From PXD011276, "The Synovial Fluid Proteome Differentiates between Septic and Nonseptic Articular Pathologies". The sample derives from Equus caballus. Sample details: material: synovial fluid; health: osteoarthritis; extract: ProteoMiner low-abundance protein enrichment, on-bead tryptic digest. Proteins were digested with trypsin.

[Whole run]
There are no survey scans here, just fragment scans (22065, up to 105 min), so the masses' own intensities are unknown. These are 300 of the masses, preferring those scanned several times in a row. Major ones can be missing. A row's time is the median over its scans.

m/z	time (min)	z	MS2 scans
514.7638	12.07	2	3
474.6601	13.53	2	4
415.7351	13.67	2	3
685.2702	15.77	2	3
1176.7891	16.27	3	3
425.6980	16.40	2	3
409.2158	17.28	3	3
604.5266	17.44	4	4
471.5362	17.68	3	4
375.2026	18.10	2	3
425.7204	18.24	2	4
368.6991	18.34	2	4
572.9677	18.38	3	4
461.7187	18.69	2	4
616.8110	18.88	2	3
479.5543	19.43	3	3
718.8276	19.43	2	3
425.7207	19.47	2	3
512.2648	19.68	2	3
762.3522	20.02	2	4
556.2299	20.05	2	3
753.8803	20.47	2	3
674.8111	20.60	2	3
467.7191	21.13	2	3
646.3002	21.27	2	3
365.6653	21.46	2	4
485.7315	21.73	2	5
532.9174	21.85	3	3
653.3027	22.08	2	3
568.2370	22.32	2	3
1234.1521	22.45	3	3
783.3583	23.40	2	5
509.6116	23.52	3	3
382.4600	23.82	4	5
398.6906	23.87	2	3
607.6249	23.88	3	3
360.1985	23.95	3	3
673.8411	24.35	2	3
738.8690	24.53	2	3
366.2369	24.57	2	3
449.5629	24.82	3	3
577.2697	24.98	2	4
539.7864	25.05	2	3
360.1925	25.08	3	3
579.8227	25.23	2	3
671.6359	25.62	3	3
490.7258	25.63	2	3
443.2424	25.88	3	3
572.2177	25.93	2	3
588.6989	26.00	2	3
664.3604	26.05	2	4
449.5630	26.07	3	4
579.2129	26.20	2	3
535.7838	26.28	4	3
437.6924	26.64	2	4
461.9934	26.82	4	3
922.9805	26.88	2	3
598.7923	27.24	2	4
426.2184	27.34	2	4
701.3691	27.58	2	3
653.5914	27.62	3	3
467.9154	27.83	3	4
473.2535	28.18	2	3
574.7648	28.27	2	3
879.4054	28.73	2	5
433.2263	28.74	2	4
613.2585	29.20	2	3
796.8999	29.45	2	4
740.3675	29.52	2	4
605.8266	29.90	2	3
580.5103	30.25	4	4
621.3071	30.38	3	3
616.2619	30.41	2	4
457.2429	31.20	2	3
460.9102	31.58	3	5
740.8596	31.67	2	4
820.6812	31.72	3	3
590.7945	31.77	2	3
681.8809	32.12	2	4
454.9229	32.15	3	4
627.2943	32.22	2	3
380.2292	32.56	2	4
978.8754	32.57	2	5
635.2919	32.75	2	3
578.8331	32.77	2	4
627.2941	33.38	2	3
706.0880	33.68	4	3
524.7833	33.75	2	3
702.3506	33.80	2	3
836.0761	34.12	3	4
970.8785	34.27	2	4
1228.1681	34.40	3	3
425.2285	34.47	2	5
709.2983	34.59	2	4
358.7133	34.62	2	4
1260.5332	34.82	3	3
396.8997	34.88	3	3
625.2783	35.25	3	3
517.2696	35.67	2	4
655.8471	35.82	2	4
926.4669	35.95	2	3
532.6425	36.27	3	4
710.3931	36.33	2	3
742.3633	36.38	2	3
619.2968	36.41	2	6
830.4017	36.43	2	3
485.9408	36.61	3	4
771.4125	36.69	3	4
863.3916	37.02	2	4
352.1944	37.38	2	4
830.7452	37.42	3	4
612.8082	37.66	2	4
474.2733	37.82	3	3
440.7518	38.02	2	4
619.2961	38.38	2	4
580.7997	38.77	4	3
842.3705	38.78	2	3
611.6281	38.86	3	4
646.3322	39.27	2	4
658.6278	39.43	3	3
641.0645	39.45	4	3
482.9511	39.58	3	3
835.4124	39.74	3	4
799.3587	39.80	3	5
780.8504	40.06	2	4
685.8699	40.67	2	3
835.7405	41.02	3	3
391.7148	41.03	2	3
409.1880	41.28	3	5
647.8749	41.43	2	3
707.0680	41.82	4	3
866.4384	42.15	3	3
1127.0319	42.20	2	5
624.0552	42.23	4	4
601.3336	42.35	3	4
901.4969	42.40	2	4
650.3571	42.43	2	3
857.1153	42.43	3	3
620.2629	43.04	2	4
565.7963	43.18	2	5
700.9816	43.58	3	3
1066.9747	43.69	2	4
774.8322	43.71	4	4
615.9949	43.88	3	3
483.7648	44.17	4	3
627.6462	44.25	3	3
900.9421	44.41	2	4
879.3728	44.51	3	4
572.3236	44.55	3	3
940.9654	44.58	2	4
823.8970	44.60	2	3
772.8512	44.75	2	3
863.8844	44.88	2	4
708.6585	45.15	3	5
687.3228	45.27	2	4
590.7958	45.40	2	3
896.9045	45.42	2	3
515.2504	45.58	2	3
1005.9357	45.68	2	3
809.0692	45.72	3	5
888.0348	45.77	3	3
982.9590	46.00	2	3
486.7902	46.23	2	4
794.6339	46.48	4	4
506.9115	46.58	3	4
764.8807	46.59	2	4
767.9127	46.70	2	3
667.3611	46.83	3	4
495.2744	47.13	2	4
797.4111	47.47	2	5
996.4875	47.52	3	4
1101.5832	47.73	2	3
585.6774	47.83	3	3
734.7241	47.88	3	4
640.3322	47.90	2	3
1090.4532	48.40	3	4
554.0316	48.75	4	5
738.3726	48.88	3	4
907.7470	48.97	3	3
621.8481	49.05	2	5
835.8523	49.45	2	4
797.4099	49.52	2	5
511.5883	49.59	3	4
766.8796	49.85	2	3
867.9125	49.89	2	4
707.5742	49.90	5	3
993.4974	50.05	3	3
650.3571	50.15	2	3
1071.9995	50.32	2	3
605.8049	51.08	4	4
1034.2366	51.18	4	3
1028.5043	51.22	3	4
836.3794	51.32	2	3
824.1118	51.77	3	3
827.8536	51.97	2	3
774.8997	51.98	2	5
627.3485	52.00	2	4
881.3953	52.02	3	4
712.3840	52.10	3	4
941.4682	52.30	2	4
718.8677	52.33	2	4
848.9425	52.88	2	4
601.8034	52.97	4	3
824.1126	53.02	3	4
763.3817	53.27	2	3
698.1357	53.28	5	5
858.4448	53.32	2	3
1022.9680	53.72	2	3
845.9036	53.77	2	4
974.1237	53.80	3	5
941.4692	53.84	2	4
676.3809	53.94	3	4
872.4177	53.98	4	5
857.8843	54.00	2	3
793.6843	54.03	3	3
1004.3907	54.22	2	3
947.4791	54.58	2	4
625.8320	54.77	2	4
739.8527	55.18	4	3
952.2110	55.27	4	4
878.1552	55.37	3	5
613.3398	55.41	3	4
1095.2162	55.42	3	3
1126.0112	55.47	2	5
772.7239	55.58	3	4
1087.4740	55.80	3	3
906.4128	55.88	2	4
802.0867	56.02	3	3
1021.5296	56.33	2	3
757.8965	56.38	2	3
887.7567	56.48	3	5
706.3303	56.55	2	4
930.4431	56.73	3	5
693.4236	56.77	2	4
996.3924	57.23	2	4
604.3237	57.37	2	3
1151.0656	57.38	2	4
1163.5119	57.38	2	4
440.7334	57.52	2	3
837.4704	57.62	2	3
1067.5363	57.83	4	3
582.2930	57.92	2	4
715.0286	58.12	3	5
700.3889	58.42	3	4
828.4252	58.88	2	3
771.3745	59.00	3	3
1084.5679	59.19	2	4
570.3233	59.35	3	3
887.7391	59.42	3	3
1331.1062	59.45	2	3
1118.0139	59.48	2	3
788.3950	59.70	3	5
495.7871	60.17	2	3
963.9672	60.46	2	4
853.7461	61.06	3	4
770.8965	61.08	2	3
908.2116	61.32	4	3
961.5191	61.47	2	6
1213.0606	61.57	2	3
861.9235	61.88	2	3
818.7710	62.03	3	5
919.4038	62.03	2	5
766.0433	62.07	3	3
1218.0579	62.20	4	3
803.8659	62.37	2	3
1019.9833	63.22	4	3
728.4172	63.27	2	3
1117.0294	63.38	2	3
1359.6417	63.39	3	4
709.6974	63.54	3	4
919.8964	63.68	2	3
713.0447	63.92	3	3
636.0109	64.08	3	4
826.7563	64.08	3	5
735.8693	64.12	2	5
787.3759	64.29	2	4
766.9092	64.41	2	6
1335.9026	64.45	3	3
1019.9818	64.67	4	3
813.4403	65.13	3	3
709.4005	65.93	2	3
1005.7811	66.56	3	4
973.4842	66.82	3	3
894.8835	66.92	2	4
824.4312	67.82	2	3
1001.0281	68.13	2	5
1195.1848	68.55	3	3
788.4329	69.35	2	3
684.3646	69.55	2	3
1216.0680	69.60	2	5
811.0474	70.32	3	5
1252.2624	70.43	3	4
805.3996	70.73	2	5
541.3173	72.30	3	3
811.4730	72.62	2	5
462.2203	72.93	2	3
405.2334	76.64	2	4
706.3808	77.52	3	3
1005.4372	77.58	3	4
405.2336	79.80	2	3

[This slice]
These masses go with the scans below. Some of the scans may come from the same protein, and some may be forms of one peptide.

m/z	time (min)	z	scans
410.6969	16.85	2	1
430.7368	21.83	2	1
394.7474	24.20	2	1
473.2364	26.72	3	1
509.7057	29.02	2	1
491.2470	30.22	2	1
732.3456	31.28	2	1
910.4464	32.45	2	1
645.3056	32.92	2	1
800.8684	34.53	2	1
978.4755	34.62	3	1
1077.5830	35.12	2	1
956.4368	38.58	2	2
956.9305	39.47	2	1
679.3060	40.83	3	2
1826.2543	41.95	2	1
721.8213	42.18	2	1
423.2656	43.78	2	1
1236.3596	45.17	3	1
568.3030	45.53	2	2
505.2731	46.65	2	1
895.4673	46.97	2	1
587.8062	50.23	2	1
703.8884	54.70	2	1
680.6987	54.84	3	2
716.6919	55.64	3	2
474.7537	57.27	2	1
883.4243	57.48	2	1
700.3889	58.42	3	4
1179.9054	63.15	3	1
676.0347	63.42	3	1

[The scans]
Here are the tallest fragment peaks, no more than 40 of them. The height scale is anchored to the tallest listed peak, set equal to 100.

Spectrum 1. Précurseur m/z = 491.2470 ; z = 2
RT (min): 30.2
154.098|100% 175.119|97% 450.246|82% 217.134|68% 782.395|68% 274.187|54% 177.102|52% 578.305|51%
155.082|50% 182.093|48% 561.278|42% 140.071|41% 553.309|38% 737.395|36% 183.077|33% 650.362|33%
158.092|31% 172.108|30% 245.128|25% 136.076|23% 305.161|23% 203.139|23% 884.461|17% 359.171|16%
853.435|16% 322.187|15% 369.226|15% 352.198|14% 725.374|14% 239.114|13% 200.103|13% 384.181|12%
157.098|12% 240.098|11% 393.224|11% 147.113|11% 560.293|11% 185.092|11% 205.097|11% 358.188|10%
Peptide: QAGFQGAFR
Confidence: high
Other candidates: n/a
From: C4a anaphylatoxin (LOC100059239, A0A9L0R7H5)
Ions assigned:
| m/z | ion |
|---|---|
| 158.09 | y(1)-NH3 |
| 172.11 | a(2) |
| 175.12 | y(1) |
| 177.10 | int. GF-CO |
| 182.09 | b(2)-H2O |
| 183.08 | b(2)-NH3 |
| 200.10 | b(2) |
| 205.10 | int. GF |
| 239.11 | b(3)-H2O |
| 240.10 | b(3)-NH3 |
| 305.16 | y(2)-NH3 |
| 322.19 | y(2) |
| 393.22 | y(3) |
| 450.25 | y(4) |
| 561.28 | y(5)-NH3 |
| 578.31 | y(5) |
| 725.37 | y(6) |
| 782.40 | y(7) |
| 853.44 | y(8) |

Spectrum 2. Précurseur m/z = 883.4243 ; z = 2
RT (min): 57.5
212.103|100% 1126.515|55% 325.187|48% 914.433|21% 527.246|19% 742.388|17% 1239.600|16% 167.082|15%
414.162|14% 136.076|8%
Peptide: SDPNIIPDGDFSSFVR
Confidence: fairly high
Other candidates: n/a
From: C4a anaphylatoxin (LOC100059239, A0A9L0R7H5)
Ions assigned:
| m/z | ion |
|---|---|
| 212.10 | int. PN |
| 325.19 | int. PNI |
| 414.16 | b(4) |
| 527.25 | b(5) |
| 742.39 | y(6) |
| 914.43 | y(8) |
| 1126.52 | y(10) |
| 1239.60 | y(11) |

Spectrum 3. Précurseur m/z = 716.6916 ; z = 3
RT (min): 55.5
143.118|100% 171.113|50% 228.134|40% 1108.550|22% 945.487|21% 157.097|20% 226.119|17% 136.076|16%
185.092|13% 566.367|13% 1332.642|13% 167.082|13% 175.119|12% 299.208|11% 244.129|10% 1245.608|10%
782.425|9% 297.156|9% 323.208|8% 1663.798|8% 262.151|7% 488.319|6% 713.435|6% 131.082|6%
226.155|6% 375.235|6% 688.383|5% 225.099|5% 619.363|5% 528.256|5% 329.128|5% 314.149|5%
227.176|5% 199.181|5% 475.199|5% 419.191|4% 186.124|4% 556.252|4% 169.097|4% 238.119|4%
Peptide: AVGVSAPSFSHYYYMILSR
Confidence: high
Other candidates: n/a
From: C4a anaphylatoxin (LOC100059239, A0A9L0R7H5)
Ions assigned:
| m/z | ion |
|---|---|
| 136.08 | imm. Y |
| 143.12 | a(2) |
| 157.10 | int. VG |
| 167.08 | int. PS-H2O |
| 169.10 | int. AP |
| 171.11 | b(2) |
| 175.12 | y(1) |
| 185.09 | int. PS |
| 199.18 | int. IL-CO |
| 225.10 | int. SH |
| 226.12 | int. GVS-H2O |
| 227.18 | int. IL |
| 228.13 | b(3) |
| 244.13 | int. GVS |
| 262.15 | y(2) |
| 375.24 | y(3) |
| 419.19 | int. PSFS |
| 488.32 | y(4) |
| 556.25 | int. PSFSH |
| 619.36 | y(5) |
| 782.43 | y(6) |
| 945.49 | y(7) |
| 1108.55 | y(8) |
| 1245.61 | y(9) |
| 1332.64 | y(10) |
| 1663.80 | y(13) |

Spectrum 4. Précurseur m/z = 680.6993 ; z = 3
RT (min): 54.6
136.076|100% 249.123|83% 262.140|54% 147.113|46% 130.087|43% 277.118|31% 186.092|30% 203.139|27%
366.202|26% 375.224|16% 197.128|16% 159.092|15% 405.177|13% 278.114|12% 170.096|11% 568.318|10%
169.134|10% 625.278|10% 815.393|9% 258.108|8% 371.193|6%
Peptide: FEQLELRPVLYNYLDK
Confidence: fairly high
Other candidates: n/a
From: C4a anaphylatoxin (LOC100059239, A0A9L0R7H5)
Ions assigned:
| m/z | ion |
|---|---|
| 130.09 | y(1)-NH3 |
| 136.08 | imm. Y |
| 147.11 | y(1) |
| 169.13 | int. PV-CO |
| 197.13 | int. PV |
| 249.12 | a(2) |
| 258.11 | int. EQ |
| 262.14 | y(2) |
| 277.12 | b(2) |
| 278.11 | int. YN |
| 371.19 | int. EQL |
| 375.22 | y(3) |
| 405.18 | b(3) |
| 815.39 | y(6) |

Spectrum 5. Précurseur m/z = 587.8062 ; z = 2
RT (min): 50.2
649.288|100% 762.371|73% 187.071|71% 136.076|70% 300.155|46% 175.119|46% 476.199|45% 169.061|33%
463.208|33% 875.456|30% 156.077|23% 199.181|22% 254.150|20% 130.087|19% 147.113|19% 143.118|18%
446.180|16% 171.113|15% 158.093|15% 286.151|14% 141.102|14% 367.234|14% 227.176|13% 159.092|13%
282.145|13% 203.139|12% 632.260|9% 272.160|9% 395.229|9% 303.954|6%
Peptide: EGLLLWC[+57.0215]QR
Confidence: high
Other candidates: n/a
From: F-actin cross-linking protein (ACTN4, A0A3Q2I5S8)
Ions assigned:
| m/z | ion |
|---|---|
| 143.12 | int. GL-CO |
| 158.09 | y(1)-NH3 |
| 159.09 | imm. W |
| 169.06 | b(2)-H2O |
| 171.11 | int. GL |
| 175.12 | y(1) |
| 187.07 | b(2) |
| 199.18 | int. LL-CO |
| 227.18 | int. LL |
| 272.16 | a(3) |
| 282.15 | b(3)-H2O |
| 286.15 | y(2)-NH3 |
| 300.16 | b(3) |
| 395.23 | b(4)-H2O |
| 446.18 | y(3)-NH3 |
| 463.21 | y(3) |
| 632.26 | y(4)-NH3 |
| 649.29 | y(4) |
| 762.37 | y(5) |
| 875.46 | y(6) |

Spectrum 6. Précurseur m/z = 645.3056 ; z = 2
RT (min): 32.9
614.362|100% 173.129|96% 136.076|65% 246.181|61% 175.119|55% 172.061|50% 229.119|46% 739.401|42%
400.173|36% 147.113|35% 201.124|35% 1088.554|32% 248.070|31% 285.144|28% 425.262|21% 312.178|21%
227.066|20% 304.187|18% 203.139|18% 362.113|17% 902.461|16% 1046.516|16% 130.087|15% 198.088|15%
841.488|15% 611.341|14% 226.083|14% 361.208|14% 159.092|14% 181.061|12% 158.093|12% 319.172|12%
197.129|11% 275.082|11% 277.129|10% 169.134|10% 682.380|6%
Peptide: QDGSYGAWLHR
Confidence: high
Other candidates: n/a
From: C4a anaphylatoxin (LOC100059239, A0A9L0R7H5)
Ions assigned:
| m/z | ion |
|---|---|
| 136.08 | imm. Y |
| 158.09 | y(1)-NH3 |
| 159.09 | imm. W |
| 175.12 | y(1) |
| 226.08 | b(2)-H2O |
| 227.07 | b(2)-NH3 |
| 312.18 | y(2) |
| 425.26 | y(3) |
| 611.34 | y(4) |
| 682.38 | y(5) |
| 739.40 | y(6) |
| 902.46 | y(7) |
| 1046.52 | y(9) |

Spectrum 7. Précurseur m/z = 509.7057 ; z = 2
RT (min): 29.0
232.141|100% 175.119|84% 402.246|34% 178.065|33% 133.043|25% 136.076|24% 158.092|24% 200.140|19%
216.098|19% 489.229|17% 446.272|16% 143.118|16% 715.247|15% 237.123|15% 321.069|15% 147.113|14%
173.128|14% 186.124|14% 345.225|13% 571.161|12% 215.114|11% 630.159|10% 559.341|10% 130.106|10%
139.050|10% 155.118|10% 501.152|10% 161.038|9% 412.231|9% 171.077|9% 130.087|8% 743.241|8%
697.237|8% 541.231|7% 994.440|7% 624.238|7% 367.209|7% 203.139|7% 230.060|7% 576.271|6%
Peptide: C[+57.0215]C[+57.0215]LDGLTR plus an aluminium ion in place of three protons (+23.958 Da), site not determined
Confidence: fairly high
Other candidates: n/a
From: C4a anaphylatoxin (LOC100059239, A0A9L0R7H5)
Ions assigned:
| m/z | ion |
|---|---|
| 133.04 | a(1) |
| 158.09 | y(1)-NH3 |
| 175.12 | y(1) |
| 321.07 | b(2) |
| 446.27 | y(4) |
| 630.16 | b(5) |
| 715.25 | a(6) |
| 743.24 | b(6) |

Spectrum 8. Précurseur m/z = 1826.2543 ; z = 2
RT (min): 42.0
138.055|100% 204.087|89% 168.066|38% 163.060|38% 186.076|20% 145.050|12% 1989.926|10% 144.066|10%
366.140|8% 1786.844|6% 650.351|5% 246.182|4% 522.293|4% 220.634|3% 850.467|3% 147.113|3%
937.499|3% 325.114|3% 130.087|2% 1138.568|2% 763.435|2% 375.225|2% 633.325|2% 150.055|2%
Peptide: FSDGLESN[+1864.6342]SSIQFEVK
Confidence: fairly high
Other candidates: n/a
From: C4a anaphylatoxin (LOC100059239, A0A9L0R7H5)
Ions assigned:
| m/z | ion |
|---|---|
| 130.09 | y(1)-NH3 |
| 138.06 | HexNAc fragment oxonium |
| 144.07 | HexNAc fragment oxonium |
| 147.11 | y(1) |
| 168.07 | HexNAc-2H2O oxonium |
| 186.08 | HexNAc-H2O oxonium |
| 204.09 | HexNAc oxonium |
| 246.18 | y(2) |
| 366.14 | HexHexNAc oxonium |
| 375.23 | y(3) |
| 522.29 | y(4) |
| 633.33 | y(5)-NH3 |
| 650.35 | y(5) |
| 763.44 | y(6) |
| 850.47 | y(7) |
| 937.50 | y(8) |
| 1138.57 | y(10) |
| 1786.84 | Y0 |
| 1989.93 | Y1 |

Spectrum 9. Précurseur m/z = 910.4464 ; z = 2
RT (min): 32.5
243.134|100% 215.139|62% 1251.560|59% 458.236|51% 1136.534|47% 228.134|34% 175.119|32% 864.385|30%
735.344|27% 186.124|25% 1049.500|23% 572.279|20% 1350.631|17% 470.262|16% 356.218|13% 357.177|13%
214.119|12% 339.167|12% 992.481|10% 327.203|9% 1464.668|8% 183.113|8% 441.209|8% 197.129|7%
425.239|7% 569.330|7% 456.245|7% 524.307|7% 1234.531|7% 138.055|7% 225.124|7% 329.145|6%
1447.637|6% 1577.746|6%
Peptide: LELNVDSGKEYNPGER
Confidence: high
Other candidates: n/a
From: C4a anaphylatoxin (LOC100059239, A0A9L0R7H5)
Ions assigned:
| m/z | ion |
|---|---|
| 175.12 | y(1) |
| 186.12 | int. GK |
| 214.12 | int. NV |
| 215.14 | a(2) |
| 225.12 | b(2)-H2O |
| 228.13 | int. LN |
| 243.13 | b(2) |
| 327.20 | int. LNV |
| 329.15 | int. NVD |
| 339.17 | int. ELN-H2O |
| 356.22 | b(3) |
| 357.18 | int. ELN |
| 441.21 | y(4)-NH3 |
| 456.25 | int. ELNV |
| 458.24 | y(4) |
| 470.26 | b(4) |
| 569.33 | b(5) |
| 572.28 | y(5) |
| 735.34 | y(6) |
| 864.39 | y(7) |
| 992.48 | y(8) |
| 1049.50 | y(9) |
| 1136.53 | y(10) |
| 1234.53 | y(11)-NH3 |
| 1251.56 | y(11) |
| 1350.63 | y(12) |
| 1447.64 | y(13)-NH3 |
| 1464.67 | y(13) |
| 1577.75 | y(14) |

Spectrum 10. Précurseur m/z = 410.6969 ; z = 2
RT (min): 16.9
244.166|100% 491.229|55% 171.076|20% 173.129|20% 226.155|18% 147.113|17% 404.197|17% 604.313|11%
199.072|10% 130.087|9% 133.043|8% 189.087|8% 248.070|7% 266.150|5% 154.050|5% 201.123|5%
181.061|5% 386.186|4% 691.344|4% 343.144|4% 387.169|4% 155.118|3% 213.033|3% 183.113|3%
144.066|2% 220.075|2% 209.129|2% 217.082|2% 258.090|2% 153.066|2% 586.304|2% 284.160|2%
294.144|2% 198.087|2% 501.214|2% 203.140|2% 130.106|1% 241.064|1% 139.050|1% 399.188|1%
Peptide: ESLSC[+57.0215]PK
Confidence: high
Other candidates: n/a
From: C4a anaphylatoxin (LOC100059239, A0A9L0R7H5)
Ions assigned:
| m/z | ion |
|---|---|
| 130.09 | y(1)-NH3 |
| 133.04 | imm. C(cam) |
| 147.11 | y(1) |
| 173.13 | int. SL-CO |
| 183.11 | int. SL-H2O |
| 189.09 | a(2) |
| 199.07 | b(2)-H2O |
| 201.12 | int. SL |
| 217.08 | b(2) |
| 220.08 | int. SC[+57.0215]-CO |
| 226.16 | y(2)-H2O |
| 244.17 | y(2) |
| 248.07 | int. SC[+57.0215] |
| 258.09 | int. C[+57.0215]P |
| 294.14 | y(5)-NH3^2 |
| 386.19 | y(3)-H2O |
| 387.17 | y(3)-NH3 |
| 399.19 | b(4)-H2O |
| 404.20 | y(3) |
| 491.23 | y(4) |
| 586.30 | y(5)-H2O |
| 604.31 | y(5) |
| 691.34 | y(6) |

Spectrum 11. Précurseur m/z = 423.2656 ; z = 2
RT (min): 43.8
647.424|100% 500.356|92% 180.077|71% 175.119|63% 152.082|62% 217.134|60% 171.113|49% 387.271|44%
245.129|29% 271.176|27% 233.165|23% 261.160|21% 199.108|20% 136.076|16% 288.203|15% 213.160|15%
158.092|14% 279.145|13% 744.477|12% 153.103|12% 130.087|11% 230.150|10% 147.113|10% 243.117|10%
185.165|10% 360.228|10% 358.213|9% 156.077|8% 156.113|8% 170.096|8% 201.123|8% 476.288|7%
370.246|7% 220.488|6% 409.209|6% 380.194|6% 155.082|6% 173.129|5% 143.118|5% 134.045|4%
Peptide: TPFLVLR
Confidence: high
Other candidates: n/a
From: Lysyl oxidase homolog (LOX, A0A3Q2H482)
Ions assigned:
| m/z | ion |
|---|---|
| 158.09 | y(1)-NH3 |
| 171.11 | a(2) |
| 175.12 | y(1) |
| 185.17 | int. LV-CO |
| 199.11 | b(2) |
| 213.16 | int. LV |
| 217.13 | int. PF-CO |
| 233.17 | int. FL-CO |
| 245.13 | int. PF |
| 261.16 | int. FL |
| 271.18 | y(2)-NH3 |
| 288.20 | y(2) |
| 358.21 | int. PFL |
| 360.23 | int. FLV |
| 370.25 | y(3)-NH3 |
| 387.27 | y(3) |
| 500.36 | y(4) |
| 647.42 | y(5) |
| 744.48 | y(6) |

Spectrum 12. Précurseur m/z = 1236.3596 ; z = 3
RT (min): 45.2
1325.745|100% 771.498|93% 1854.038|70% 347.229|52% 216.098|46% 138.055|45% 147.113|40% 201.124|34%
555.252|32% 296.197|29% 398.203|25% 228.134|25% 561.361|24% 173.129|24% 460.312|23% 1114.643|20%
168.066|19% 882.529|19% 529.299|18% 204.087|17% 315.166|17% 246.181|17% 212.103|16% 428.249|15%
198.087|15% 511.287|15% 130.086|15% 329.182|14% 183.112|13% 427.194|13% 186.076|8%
Peptide: no peptide assigned

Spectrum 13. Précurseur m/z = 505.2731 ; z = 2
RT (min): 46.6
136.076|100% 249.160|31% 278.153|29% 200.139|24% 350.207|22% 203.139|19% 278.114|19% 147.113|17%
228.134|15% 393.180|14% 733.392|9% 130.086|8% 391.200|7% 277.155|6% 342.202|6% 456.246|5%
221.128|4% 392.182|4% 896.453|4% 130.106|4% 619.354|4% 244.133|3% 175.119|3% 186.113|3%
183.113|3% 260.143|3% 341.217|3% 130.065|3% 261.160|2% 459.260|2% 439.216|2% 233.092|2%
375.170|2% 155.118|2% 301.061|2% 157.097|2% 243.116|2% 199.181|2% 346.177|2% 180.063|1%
Peptide: IYNILDMK
Confidence: high
Other candidates: n/a
From: C4a anaphylatoxin (LOC100059239, A0A9L0R7H5)
Ions assigned:
| m/z | ion |
|---|---|
| 130.09 | y(1)-NH3 |
| 136.08 | imm. Y |
| 147.11 | y(1) |
| 200.14 | int. NI-CO |
| 228.13 | int. NI |
| 249.16 | a(2) |
| 260.14 | y(2)-H2O |
| 277.16 | b(2) |
| 278.11 | int. YN |
| 278.15 | y(2) |
| 341.22 | int. NIL |
| 342.20 | int. ILD |
| 375.17 | y(3)-H2O |
| 391.20 | b(3) |
| 393.18 | y(3) |
| 456.25 | int. NILD |
| 619.35 | y(5) |
| 733.39 | y(6) |
| 896.45 | y(7) |

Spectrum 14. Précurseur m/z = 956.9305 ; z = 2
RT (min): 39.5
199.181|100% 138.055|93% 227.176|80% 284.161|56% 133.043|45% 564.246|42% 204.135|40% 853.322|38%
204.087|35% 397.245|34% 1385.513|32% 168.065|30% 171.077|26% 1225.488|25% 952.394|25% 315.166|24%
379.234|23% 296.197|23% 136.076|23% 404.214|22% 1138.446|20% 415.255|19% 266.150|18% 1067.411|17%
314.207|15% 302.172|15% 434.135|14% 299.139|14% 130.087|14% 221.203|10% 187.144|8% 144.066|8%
Peptide: LLSTLC[+57.0215]SADVC[+57.0215]Q[+0.9840]C[+57.0215]AEGK
Confidence: high
Other candidates: n/a
From: C4a anaphylatoxin (LOC100059239, A0A9L0R7H5)
Ions assigned:
| m/z | ion |
|---|---|
| 130.09 | y(1)-NH3 |
| 133.04 | imm. C(cam) |
| 199.18 | a(2) |
| 204.14 | y(2) |
| 227.18 | b(2) |
| 284.16 | int. LST-H2O |
| 296.20 | b(3)-H2O |
| 302.17 | int. LST |
| 314.21 | b(3) |
| 315.17 | y(3)-H2O |
| 397.25 | b(4)-H2O |
| 404.21 | y(4) |
| 415.26 | b(4) |
| 434.14 | int. C[+57.0215]SAD |
| 564.25 | y(5) |
| 853.32 | y(7) |
| 952.39 | y(8) |
| 1067.41 | y(9) |
| 1138.45 | y(10) |
| 1225.49 | y(11) |
| 1385.51 | y(12) |

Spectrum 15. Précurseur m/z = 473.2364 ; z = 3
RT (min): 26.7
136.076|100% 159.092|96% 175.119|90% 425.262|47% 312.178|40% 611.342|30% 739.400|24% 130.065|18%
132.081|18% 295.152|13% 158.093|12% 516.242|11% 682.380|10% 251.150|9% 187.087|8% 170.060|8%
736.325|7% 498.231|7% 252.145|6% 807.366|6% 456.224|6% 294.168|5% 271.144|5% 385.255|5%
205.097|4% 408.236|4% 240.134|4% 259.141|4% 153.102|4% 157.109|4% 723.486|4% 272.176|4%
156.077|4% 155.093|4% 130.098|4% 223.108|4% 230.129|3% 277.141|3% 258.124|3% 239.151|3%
Relative to scan 6, this peptide measures about 128.09 Da heavier. The peaks in common include that scan's y(1), y(2), y(3), y(4), y(5) and y(6).
Peptide: KQDGSYGAWLHR
Confidence: high
Other candidates: n/a
From: C4a anaphylatoxin (LOC100059239, A0A9L0R7H5)
Ions assigned:
| m/z | ion |
|---|---|
| 136.08 | imm. Y |
| 157.11 | y(1)-H2O |
| 158.09 | y(1)-NH3 |
| 159.09 | imm. W |
| 175.12 | y(1) |
| 230.13 | int. AW-CO |
| 239.15 | b(2)-H2O |
| 240.13 | b(2)-NH3 |
| 251.15 | int. LH |
| 258.12 | int. AW |
| 294.17 | y(2)-H2O |
| 295.15 | y(2)-NH3 |
| 312.18 | y(2) |
| 408.24 | y(3)-NH3 |
| 425.26 | y(3) |
| 498.23 | b(5)-H2O |
| 516.24 | b(5) |
| 611.34 | y(4) |
| 682.38 | y(5) |
| 736.33 | b(7) |
| 739.40 | y(6) |
| 807.37 | b(8) |

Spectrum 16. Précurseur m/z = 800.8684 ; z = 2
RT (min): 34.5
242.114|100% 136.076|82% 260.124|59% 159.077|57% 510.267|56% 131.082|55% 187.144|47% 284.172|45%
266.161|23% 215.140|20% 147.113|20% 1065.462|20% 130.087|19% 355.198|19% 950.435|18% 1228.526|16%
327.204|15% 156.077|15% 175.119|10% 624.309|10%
Peptide: SATLYDYYNPEHK
Confidence: high
Other candidates: n/a
From: C4a anaphylatoxin (LOC100059239, A0A9L0R7H5)
Ions assigned:
| m/z | ion |
|---|---|
| 130.09 | y(1)-NH3 |
| 131.08 | a(2) |
| 136.08 | imm. Y |
| 147.11 | y(1) |
| 159.08 | b(2) |
| 187.14 | int. TL-CO |
| 215.14 | int. TL |
| 242.11 | b(3)-H2O |
| 260.12 | b(3) |
| 266.16 | y(2)-H2O |
| 284.17 | y(2) |
| 355.20 | b(4)-H2O |
| 510.27 | y(4) |
| 624.31 | y(5) |
| 950.44 | y(7) |
| 1065.46 | y(8) |
| 1228.53 | y(9) |

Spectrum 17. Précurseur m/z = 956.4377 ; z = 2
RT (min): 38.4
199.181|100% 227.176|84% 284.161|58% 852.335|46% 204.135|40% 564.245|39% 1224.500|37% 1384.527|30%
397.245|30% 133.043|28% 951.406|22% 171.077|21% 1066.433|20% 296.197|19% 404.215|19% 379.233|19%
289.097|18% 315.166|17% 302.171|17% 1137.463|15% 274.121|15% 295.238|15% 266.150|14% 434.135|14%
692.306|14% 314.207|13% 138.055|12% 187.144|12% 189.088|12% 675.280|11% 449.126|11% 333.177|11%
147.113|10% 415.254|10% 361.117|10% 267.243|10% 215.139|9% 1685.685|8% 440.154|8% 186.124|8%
Relative to scan 14, the neutral mass is about 0.99 Da lighter. The peaks in common include scan 14's b(2), b(3), b(4), y(2), y(4) and y(5). Shifted by that mass: scan 14's y(7) to 852.34, y(8) to 951.41, y(9) to 1066.43, y(10) to 1137.46, y(11) to 1224.50.
Peptide: LLSTLC[+57.0215]SADVC[+57.0215]QC[+57.0215]AEGK
Confidence: high
Other candidates: n/a
From: C4a anaphylatoxin (LOC100059239, A0A9L0R7H5)
Ions assigned:
| m/z | ion |
|---|---|
| 133.04 | imm. C(cam) |
| 147.11 | y(1) |
| 171.08 | int. ST-H2O |
| 186.12 | y(2)-H2O |
| 187.14 | int. TL-CO |
| 189.09 | int. ST |
| 199.18 | a(2) |
| 204.14 | y(2) |
| 215.14 | int. TL |
| 227.18 | b(2) |
| 274.12 | int. LC[+57.0215] |
| 284.16 | int. LST-H2O |
| 289.10 | int. C[+57.0215]Q |
| 296.20 | b(3)-H2O |
| 302.17 | int. LST |
| 314.21 | b(3) |
| 315.17 | y(3)-H2O |
| 333.18 | y(3) |
| 361.12 | int. C[+57.0215]AE |
| 397.25 | b(4)-H2O |
| 404.22 | y(4) |
| 415.25 | b(4) |
| 434.14 | int. C[+57.0215]SAD |
| 449.13 | int. C[+57.0215]QC[+57.0215] |
| 564.25 | y(5) |
| 675.28 | y(6)-NH3 |
| 692.31 | y(6) |
| 852.34 | y(7) |
| 951.41 | y(8) |
| 1066.43 | y(9) |
| 1137.46 | y(10) |
| 1224.50 | y(11) |
| 1384.53 | y(12) |
| 1685.69 | y(15) |

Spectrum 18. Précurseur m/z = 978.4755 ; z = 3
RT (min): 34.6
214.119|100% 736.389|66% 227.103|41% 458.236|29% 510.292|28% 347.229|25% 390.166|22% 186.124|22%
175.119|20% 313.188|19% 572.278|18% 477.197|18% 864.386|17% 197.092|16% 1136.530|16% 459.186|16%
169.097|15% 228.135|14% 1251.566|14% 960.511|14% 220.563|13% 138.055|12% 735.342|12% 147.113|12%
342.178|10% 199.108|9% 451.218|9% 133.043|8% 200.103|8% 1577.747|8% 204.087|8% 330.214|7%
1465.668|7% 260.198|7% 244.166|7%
Relative to scan 9, the neutral mass is about 1113.53 Da heavier. The peaks in common include scan 9's y(1), y(4), y(5), y(6), y(7), y(10), y(11) and y(14).
Peptide: VNVQAGAC[+57.0215]EGKLELNVDSGKEYNPGER
Confidence: fairly high
Other candidates: n/a
From: C4a anaphylatoxin (LOC100059239, A0A9L0R7H5)
Ions assigned:
| m/z | ion |
|---|---|
| 133.04 | imm. C(cam) |
| 175.12 | y(1) |
| 186.12 | a(2) |
| 197.09 | b(2)-NH3 |
| 200.10 | int. QA |
| 214.12 | b(2) |
| 228.14 | int. VQ |
| 313.19 | b(3) |
| 342.18 | int. NVQ |
| 458.24 | y(4) |
| 572.28 | y(5) |
| 735.34 | y(6) |
| 864.39 | y(7) |
| 1136.53 | y(10) |
| 1251.57 | y(11) |
| 1577.75 | y(14) |

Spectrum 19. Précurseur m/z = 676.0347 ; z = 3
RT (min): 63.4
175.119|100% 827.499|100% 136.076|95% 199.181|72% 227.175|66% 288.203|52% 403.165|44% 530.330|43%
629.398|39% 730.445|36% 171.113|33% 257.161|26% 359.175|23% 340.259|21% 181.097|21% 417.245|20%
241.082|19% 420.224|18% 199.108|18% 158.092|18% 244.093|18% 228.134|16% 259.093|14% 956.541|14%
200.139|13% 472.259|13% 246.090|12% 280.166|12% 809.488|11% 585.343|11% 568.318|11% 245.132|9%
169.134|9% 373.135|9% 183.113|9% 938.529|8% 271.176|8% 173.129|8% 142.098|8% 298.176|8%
Peptide: ILLMNLNEEEPTVLELR
Confidence: high
Other candidates: n/a
From: Paraoxonase (PON1, A0A9L0T0M3)
Ions assigned:
| m/z | ion |
|---|---|
| 158.09 | y(1)-NH3 |
| 171.11 | int. PT-CO |
| 175.12 | y(1) |
| 181.10 | int. PT-H2O |
| 199.11 | int. PT |
| 199.18 | a(2) |
| 200.14 | int. NL-CO |
| 227.18 | b(2) |
| 228.13 | int. NL |
| 241.08 | int. EE-H2O |
| 244.09 | int. NE |
| 245.13 | int. LM |
| 246.09 | int. MN |
| 259.09 | int. EE |
| 271.18 | y(2)-NH3 |
| 280.17 | int. PTV-H2O |
| 288.20 | y(2) |
| 298.18 | int. PTV |
| 340.26 | b(3) |
| 359.18 | int. LMN |
| 373.14 | int. NEE |
| 417.25 | y(3) |
| 472.26 | int. LLMN |
| 530.33 | y(4) |
| 568.32 | b(5)-NH3 |
| 585.34 | b(5) |
| 629.40 | y(5) |
| 730.45 | y(6) |
| 809.49 | y(7)-H2O |
| 827.50 | y(7) |
| 938.53 | y(8)-H2O |
| 956.54 | y(8) |

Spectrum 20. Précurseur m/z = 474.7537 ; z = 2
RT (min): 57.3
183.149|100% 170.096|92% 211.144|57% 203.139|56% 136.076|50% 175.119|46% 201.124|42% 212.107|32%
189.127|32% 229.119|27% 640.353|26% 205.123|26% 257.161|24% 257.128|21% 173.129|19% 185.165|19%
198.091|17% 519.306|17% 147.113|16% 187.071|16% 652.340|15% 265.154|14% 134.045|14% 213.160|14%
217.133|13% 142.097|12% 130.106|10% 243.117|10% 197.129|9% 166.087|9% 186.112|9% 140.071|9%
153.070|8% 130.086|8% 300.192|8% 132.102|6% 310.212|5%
Peptide: unassigned

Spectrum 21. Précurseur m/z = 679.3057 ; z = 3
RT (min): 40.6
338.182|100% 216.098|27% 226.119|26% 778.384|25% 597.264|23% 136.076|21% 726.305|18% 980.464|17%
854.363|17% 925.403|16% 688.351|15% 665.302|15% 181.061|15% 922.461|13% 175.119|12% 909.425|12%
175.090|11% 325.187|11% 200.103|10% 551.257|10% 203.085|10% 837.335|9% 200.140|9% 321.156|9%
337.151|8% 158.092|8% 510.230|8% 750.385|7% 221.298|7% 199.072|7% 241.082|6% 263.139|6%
Peptide: NIAHDNLMAMAQESGDYR
Confidence: high
Other candidates: n/a
From: C4a anaphylatoxin (LOC100059239, A0A9L0R7H5)
Ions assigned:
| m/z | ion |
|---|---|
| 136.08 | imm. Y |
| 158.09 | y(1)-NH3 |
| 175.09 | int. MA-CO |
| 175.12 | y(1) |
| 200.10 | int. AQ |
| 200.14 | a(2) |
| 203.09 | int. MA |
| 321.16 | y(2)-NH3 |
| 338.18 | y(2) |
| 510.23 | y(4) |
| 551.26 | b(5) |
| 597.26 | y(5) |
| 665.30 | b(6) |
| 726.31 | y(6) |
| 750.39 | a(7) |
| 778.38 | b(7) |
| 837.34 | y(7)-NH3 |
| 854.36 | y(7) |
| 909.43 | b(8) |
| 925.40 | y(8) |
| 980.46 | b(9) |

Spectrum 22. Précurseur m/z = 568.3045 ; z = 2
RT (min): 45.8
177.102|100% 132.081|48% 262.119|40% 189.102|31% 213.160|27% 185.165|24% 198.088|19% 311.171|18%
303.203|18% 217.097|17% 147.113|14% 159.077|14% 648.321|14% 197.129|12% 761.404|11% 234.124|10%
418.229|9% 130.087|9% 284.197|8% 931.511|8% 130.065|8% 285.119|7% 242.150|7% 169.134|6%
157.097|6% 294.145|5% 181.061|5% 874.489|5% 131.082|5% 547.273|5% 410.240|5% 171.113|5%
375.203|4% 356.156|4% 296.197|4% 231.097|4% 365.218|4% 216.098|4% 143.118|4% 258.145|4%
Peptide: [+57.0215]-FGLLTEDGVK
Confidence: fairly high
Other candidates: n/a
From: C4a anaphylatoxin (LOC100059239, A0A9L0R7H5)
Ions assigned:
| m/z | ion |
|---|---|
| 130.09 | y(1)-NH3 |
| 143.12 | int. GL-CO |
| 147.11 | y(1) |
| 157.10 | int. GV |
| 171.11 | int. GL |
| 177.10 | a(1) |
| 231.10 | int. TE |
| 234.12 | a(2) |
| 262.12 | b(2) |
| 284.20 | int. GLL |
| 303.20 | y(3) |
| 375.20 | b(3) |
| 418.23 | y(4) |
| 547.27 | y(5) |
| 648.32 | y(6) |
| 761.40 | y(7) |
| 874.49 | y(8) |
| 931.51 | y(9) |

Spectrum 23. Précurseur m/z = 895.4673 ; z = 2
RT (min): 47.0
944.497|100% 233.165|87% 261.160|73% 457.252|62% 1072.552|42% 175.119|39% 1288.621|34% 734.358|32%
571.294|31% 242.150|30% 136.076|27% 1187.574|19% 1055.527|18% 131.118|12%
Peptide: LFLQTDQPIYNPGQR
Confidence: high
Other candidates: n/a
From: C4a anaphylatoxin (LOC100059239, A0A9L0R7H5)
Ions assigned:
| m/z | ion |
|---|---|
| 136.08 | imm. Y |
| 175.12 | y(1) |
| 233.17 | a(2) |
| 242.15 | int. LQ |
| 261.16 | b(2) |
| 457.25 | y(4) |
| 571.29 | y(5) |
| 734.36 | y(6) |
| 944.50 | y(8) |
| 1055.53 | y(9)-NH3 |
| 1072.55 | y(9) |
| 1187.57 | y(10) |
| 1288.62 | y(11) |

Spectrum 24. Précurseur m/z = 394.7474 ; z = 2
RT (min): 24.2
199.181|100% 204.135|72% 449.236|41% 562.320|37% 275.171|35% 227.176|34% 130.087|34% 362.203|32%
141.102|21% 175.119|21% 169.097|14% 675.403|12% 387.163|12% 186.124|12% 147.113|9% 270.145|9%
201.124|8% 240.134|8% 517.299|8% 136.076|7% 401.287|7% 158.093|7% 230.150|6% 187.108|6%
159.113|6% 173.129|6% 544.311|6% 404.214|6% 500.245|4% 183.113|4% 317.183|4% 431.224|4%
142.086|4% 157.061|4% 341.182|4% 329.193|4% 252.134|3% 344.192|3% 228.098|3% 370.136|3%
Peptide: LLLSSGAK
Confidence: high
Other candidates: n/a
From: Ankyrin repeat domain 29 (ANKRD29, A0A9L0T9M4)
Ions assigned:
| m/z | ion |
|---|---|
| 130.09 | y(1)-NH3 |
| 147.11 | y(1) |
| 199.18 | a(2) |
| 201.12 | y(2)-NH3 |
| 227.18 | b(2) |
| 275.17 | y(3) |
| 344.19 | y(4)-H2O |
| 362.20 | y(4) |
| 431.22 | y(5)-H2O |
| 449.24 | y(5) |
| 544.31 | y(6)-H2O |
| 562.32 | y(6) |
| 675.40 | y(7) |

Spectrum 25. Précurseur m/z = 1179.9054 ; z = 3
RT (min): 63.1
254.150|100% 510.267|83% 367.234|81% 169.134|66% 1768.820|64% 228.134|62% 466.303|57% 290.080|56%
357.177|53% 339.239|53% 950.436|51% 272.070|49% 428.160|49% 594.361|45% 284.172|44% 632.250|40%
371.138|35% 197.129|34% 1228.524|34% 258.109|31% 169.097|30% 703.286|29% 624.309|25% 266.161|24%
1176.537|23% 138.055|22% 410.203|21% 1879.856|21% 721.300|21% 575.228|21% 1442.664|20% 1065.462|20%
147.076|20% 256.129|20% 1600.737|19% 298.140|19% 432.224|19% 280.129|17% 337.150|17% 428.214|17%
Compared with scan 16, this peptide measures about 1936.97 Da heavier. Recurring here: that scan's y(2), y(4), y(5), y(7), y(8) and y(9).
Peptide: EC[+57.0215]VGFGAVQEVPVGLVQPASATLYDYYNPEHK
Confidence: fairly high
Other candidates: n/a
From: C4a anaphylatoxin (LOC100059239, A0A9L0R7H5)
Ions assigned:
| m/z | ion |
|---|---|
| 169.10 | int. PA |
| 169.13 | int. VP-CO |
| 197.13 | int. VP |
| 228.13 | int. VQ |
| 254.15 | int. PVG |
| 256.13 | int. PAS |
| 258.11 | int. QE |
| 266.16 | y(2)-H2O |
| 272.07 | b(2)-H2O |
| 284.17 | y(2) |
| 290.08 | b(2) |
| 357.18 | int. VQE |
| 367.23 | int. PVGL |
| 371.14 | b(3)-H2O |
| 428.16 | b(4)-H2O |
| 428.21 | int. AVQE |
| 466.30 | int. PVGLV |
| 510.27 | y(4) |
| 575.23 | b(5)-H2O |
| 594.36 | int. PVGLVQ |
| 624.31 | y(5) |
| 632.25 | b(6)-H2O |
| 703.29 | b(7)-H2O |
| 721.30 | b(7) |
| 950.44 | y(7) |
| 1065.46 | y(8) |
| 1176.54 | b(11) |
| 1228.52 | y(9) |
| 1442.66 | y(11) |
| 1600.74 | y(13) |
| 1768.82 | y(15) |
| 1879.86 | y(16)-NH3 |

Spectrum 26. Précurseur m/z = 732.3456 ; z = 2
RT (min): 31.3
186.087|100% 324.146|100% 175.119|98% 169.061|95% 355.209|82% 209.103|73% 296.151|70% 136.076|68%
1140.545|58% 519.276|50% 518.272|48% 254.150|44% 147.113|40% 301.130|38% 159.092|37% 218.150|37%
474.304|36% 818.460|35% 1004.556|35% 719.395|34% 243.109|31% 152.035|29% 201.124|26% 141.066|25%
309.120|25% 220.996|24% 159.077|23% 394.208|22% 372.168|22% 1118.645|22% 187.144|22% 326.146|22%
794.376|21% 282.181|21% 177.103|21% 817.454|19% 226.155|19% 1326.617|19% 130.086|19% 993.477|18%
Peptide: HWFQAGYSPSGAR
Confidence: fairly high
Other candidates: n/a
From: Lysyl oxidase homolog (LOX, A0A3Q2H482)
Ions assigned:
| m/z | ion |
|---|---|
| 136.08 | imm. Y |
| 159.09 | imm. W |
| 175.12 | y(1) |
| 296.15 | a(2) |
| 324.15 | b(2) |
| 794.38 | y(8) |
| 993.48 | y(10) |
| 1140.55 | y(11) |
| 1326.62 | y(12) |

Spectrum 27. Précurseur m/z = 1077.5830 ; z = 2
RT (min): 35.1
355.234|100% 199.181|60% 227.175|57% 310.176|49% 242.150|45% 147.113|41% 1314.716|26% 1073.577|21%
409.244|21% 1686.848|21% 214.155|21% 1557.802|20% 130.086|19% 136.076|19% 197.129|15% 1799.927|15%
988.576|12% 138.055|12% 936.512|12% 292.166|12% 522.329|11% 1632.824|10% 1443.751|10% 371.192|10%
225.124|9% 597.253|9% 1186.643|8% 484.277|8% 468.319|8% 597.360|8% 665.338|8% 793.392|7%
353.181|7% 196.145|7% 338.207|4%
Peptide: ILQIENEGAIHREEIVYK
Confidence: high
Other candidates: n/a
From: C4a anaphylatoxin (LOC100059239, A0A9L0R7H5)
Ions assigned:
| m/z | ion |
|---|---|
| 130.09 | y(1)-NH3 |
| 136.08 | imm. Y |
| 147.11 | y(1) |
| 199.18 | a(2) |
| 214.16 | int. LQ-CO |
| 227.18 | b(2) |
| 242.15 | int. LQ |
| 292.17 | y(2)-H2O |
| 310.18 | y(2) |
| 338.21 | b(3)-NH3 |
| 353.18 | int. QIE-H2O |
| 355.23 | b(3) |
| 371.19 | int. QIE |
| 409.24 | y(3) |
| 468.32 | b(4) |
| 484.28 | int. LQIE |
| 522.33 | y(4) |
| 597.36 | b(5) |
| 936.51 | y(7) |
| 1073.58 | y(8) |
| 1314.72 | y(11) |
| 1443.75 | y(12) |
| 1557.80 | y(13) |
| 1632.82 | b(14) |
| 1686.85 | y(14) |
| 1799.93 | y(15) |

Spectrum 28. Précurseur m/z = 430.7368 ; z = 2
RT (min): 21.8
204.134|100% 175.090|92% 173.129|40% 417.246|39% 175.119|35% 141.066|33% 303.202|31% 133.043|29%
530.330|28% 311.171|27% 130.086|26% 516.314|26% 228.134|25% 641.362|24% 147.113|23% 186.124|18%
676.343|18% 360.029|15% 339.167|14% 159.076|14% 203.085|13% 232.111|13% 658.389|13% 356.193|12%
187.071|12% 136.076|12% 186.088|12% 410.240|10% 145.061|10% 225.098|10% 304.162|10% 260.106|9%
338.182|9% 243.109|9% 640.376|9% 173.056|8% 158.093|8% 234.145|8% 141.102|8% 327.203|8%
Peptide: AMQGGLVGK
Confidence: high
Other candidates: n/a
From: C4a anaphylatoxin (LOC100059239, A0A9L0R7H5)
Ions assigned:
| m/z | ion |
|---|---|
| 130.09 | y(1)-NH3 |
| 147.11 | y(1) |
| 158.09 | int. QG-CO |
| 175.09 | a(2) |
| 186.09 | int. QG |
| 186.12 | y(2)-H2O |
| 203.09 | b(2) |
| 204.13 | y(2) |
| 228.13 | int. GGL |
| 232.11 | int. MQ-CO |
| 243.11 | int. QGG |
| 260.11 | int. MQ |
| 303.20 | y(3) |
| 327.20 | int. GGLV |
| 356.19 | int. QGGL |
| 530.33 | y(6) |
| 641.36 | y(7)-NH3 |
| 658.39 | y(7) |

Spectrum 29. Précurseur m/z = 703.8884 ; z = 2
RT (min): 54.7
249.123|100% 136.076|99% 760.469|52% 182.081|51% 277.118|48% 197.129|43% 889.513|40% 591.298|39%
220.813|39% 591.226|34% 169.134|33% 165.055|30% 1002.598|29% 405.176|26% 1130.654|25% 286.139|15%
Compared with scan 4, the neutral mass is about 633.31 Da lighter. Recurring here: that scan's b(2) and b(3). Shifted by that mass: that scan's y(6) to 182.08 (y(1) here).
Peptide: FEQLELRPVLY
Confidence: high
Other candidates: n/a
From: C4a anaphylatoxin (LOC100059239, A0A9L0R7H5)
Ions assigned:
| m/z | ion |
|---|---|
| 136.08 | imm. Y |
| 169.13 | int. PV-CO |
| 182.08 | y(1) |
| 197.13 | int. PV |
| 249.12 | a(2) |
| 277.12 | b(2) |
| 405.18 | b(3) |
| 760.47 | y(6) |
| 889.51 | y(7) |
| 1002.60 | y(8) |
| 1130.65 | y(9) |

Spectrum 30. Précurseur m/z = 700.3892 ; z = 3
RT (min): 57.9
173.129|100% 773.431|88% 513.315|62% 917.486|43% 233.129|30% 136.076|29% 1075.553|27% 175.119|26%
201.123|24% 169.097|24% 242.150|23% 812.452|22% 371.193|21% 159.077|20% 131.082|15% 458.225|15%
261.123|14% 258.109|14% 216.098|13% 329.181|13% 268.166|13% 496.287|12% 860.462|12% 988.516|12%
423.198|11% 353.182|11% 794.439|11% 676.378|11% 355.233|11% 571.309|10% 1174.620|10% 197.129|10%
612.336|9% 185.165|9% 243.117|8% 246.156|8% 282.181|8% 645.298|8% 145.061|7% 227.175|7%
Peptide: TVQELQLLVSAGSPYPAVAR
Confidence: high
Other candidates: n/a
From: C4a anaphylatoxin (LOC100059239, A0A9L0R7H5)
Ions assigned:
| m/z | ion |
|---|---|
| 131.08 | int. SA-CO |
| 136.08 | imm. Y |
| 145.06 | int. GS |
| 159.08 | int. SA |
| 169.10 | int. PA |
| 173.13 | a(2) |
| 175.12 | y(1) |
| 201.12 | b(2) |
| 216.10 | int. SAG |
| 227.18 | int. LL |
| 233.13 | int. PY-CO |
| 242.15 | int. LQ |
| 246.16 | y(2) |
| 258.11 | int. QE |
| 261.12 | int. PY |
| 268.17 | int. PAV |
| 329.18 | b(3) |
| 353.18 | int. QEL-H2O |
| 355.23 | int. LQL |
| 371.19 | int. QEL |
| 458.23 | b(4) |
| 496.29 | y(5)-NH3 |
| 513.32 | y(5) |
| 571.31 | b(5) |
| 676.38 | y(6) |
| 773.43 | y(7) |
| 794.44 | b(7)-H2O |
| 812.45 | b(7) |
| 860.46 | y(8) |
| 917.49 | y(9) |
| 988.52 | y(10) |
| 1075.55 | y(11) |
| 1174.62 | y(12) |

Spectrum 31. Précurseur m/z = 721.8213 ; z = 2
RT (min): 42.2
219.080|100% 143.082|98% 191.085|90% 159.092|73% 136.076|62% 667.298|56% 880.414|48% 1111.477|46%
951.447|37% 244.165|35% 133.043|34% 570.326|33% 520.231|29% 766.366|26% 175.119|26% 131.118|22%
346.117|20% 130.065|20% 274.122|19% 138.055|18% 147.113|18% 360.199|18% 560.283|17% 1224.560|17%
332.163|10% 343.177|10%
Peptide: SMIC[+57.0215]ANVFC[+57.0215]GAGR
Confidence: high
Other candidates: n/a
From: Follistatin-related protein 1 (FSTL1, A0A3Q2H4E8)
Ions assigned:
| m/z | ion |
|---|---|
| 133.04 | imm. C(cam) |
| 175.12 | y(1) |
| 191.09 | a(2) |
| 219.08 | b(2) |
| 274.12 | int. IC[+57.0215] |
| 332.16 | b(3) |
| 346.12 | int. C[+57.0215]AN |
| 360.20 | y(4) |
| 520.23 | y(5) |
| 667.30 | y(6) |
| 766.37 | y(7) |
| 880.41 | y(8) |
| 951.45 | y(9) |
| 1111.48 | y(10) |
| 1224.56 | y(11) |

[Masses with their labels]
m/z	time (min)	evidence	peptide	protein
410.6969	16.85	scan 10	ESLSC[+57.0215]PK	C4a anaphylatoxin (A0A9L0R7H5)
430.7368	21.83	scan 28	AMQGGLVGK	C4a anaphylatoxin (A0A9L0R7H5)
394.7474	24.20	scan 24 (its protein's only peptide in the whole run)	LLLSSGAK	ANKRD29 (rests on one peptide)
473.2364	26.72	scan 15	KQDGSYGAWLHR	C4a anaphylatoxin (A0A9L0R7H5)
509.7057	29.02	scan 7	C[+57.0215]C[+57.0215]LDGLTR, carrying an aluminium ion in place of three protons (+23.958 Da) at an undetermined site	C4a anaphylatoxin (A0A9L0R7H5)
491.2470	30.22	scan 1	QAGFQGAFR	C4a anaphylatoxin (A0A9L0R7H5)
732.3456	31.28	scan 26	HWFQAGYSPSGAR	LOX
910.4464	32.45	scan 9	LELNVDSGKEYNPGER	C4a anaphylatoxin (A0A9L0R7H5)
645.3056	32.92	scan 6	QDGSYGAWLHR	C4a anaphylatoxin (A0A9L0R7H5)
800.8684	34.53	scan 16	SATLYDYYNPEHK	C4a anaphylatoxin (A0A9L0R7H5)
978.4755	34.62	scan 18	VNVQAGAC[+57.0215]EGKLELNVDSGKEYNPGER	C4a anaphylatoxin (A0A9L0R7H5)
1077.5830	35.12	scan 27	ILQIENEGAIHREEIVYK	C4a anaphylatoxin (A0A9L0R7H5)
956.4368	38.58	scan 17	LLSTLC[+57.0215]SADVC[+57.0215]QC[+57.0215]AEGK	C4a anaphylatoxin (A0A9L0R7H5)
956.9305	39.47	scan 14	LLSTLC[+57.0215]SADVC[+57.0215]Q[+0.9840]C[+57.0215]AEGK	C4a anaphylatoxin (A0A9L0R7H5)
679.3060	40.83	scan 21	NIAHDNLMAMAQESGDYR	C4a anaphylatoxin (A0A9L0R7H5)
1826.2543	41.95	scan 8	FSDGLESN[+1864.6342]SSIQFEVK	C4a anaphylatoxin (A0A9L0R7H5)
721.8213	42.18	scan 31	SMIC[+57.0215]ANVFC[+57.0215]GAGR	FSTL1
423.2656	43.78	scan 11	TPFLVLR	LOX
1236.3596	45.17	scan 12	no label	-
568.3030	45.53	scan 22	[+57.0215]-FGLLTEDGVK	C4a anaphylatoxin (A0A9L0R7H5)
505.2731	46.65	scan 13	IYNILDMK	C4a anaphylatoxin (A0A9L0R7H5)
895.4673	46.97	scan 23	LFLQTDQPIYNPGQR	C4a anaphylatoxin (A0A9L0R7H5)
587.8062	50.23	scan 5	EGLLLWC[+57.0215]QR	ACTN4
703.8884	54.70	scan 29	FEQLELRPVLY	C4a anaphylatoxin (A0A9L0R7H5)
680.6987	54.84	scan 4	FEQLELRPVLYNYLDK	C4a anaphylatoxin (A0A9L0R7H5)
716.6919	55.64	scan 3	AVGVSAPSFSHYYYMILSR	C4a anaphylatoxin (A0A9L0R7H5)
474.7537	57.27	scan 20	no label	-
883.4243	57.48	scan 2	SDPNIIPDGDFSSFVR	C4a anaphylatoxin (A0A9L0R7H5)
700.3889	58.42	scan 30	TVQELQLLVSAGSPYPAVAR	C4a anaphylatoxin (A0A9L0R7H5)
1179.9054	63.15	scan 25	EC[+57.0215]VGFGAVQEVPVGLVQPASATLYDYYNPEHK	C4a anaphylatoxin (A0A9L0R7H5)
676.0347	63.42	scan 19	ILLMNLNEEEPTVLELR	PON1

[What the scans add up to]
- Scans 1, 2, 3, 4, 6, 7, 8, 9, 10, 13, 14, 15, 16, 17, 18, 21, 22, 23, 25, 27, 28, 29 and 30: 22 peptides of C4a anaphylatoxin (LOC100059239, A0A9L0R7H5). These scans cover residues 141-155, 219-234, 284-293, 439-458, 494-512, 560-586, 665-671, 702-709, 846-861, 930-947, 964-979, 1061-1072, 1127-1135, 1211-1228, 1292-1300, 1383-1390, 1534-1565 and 1578-1594 of its 1744 residues.
- Scans 11 and 26: 2 peptides of Lysyl oxidase homolog (LOX, A0A3Q2H482). These scans cover residues 89-95 and 123-135 of its 419 residues.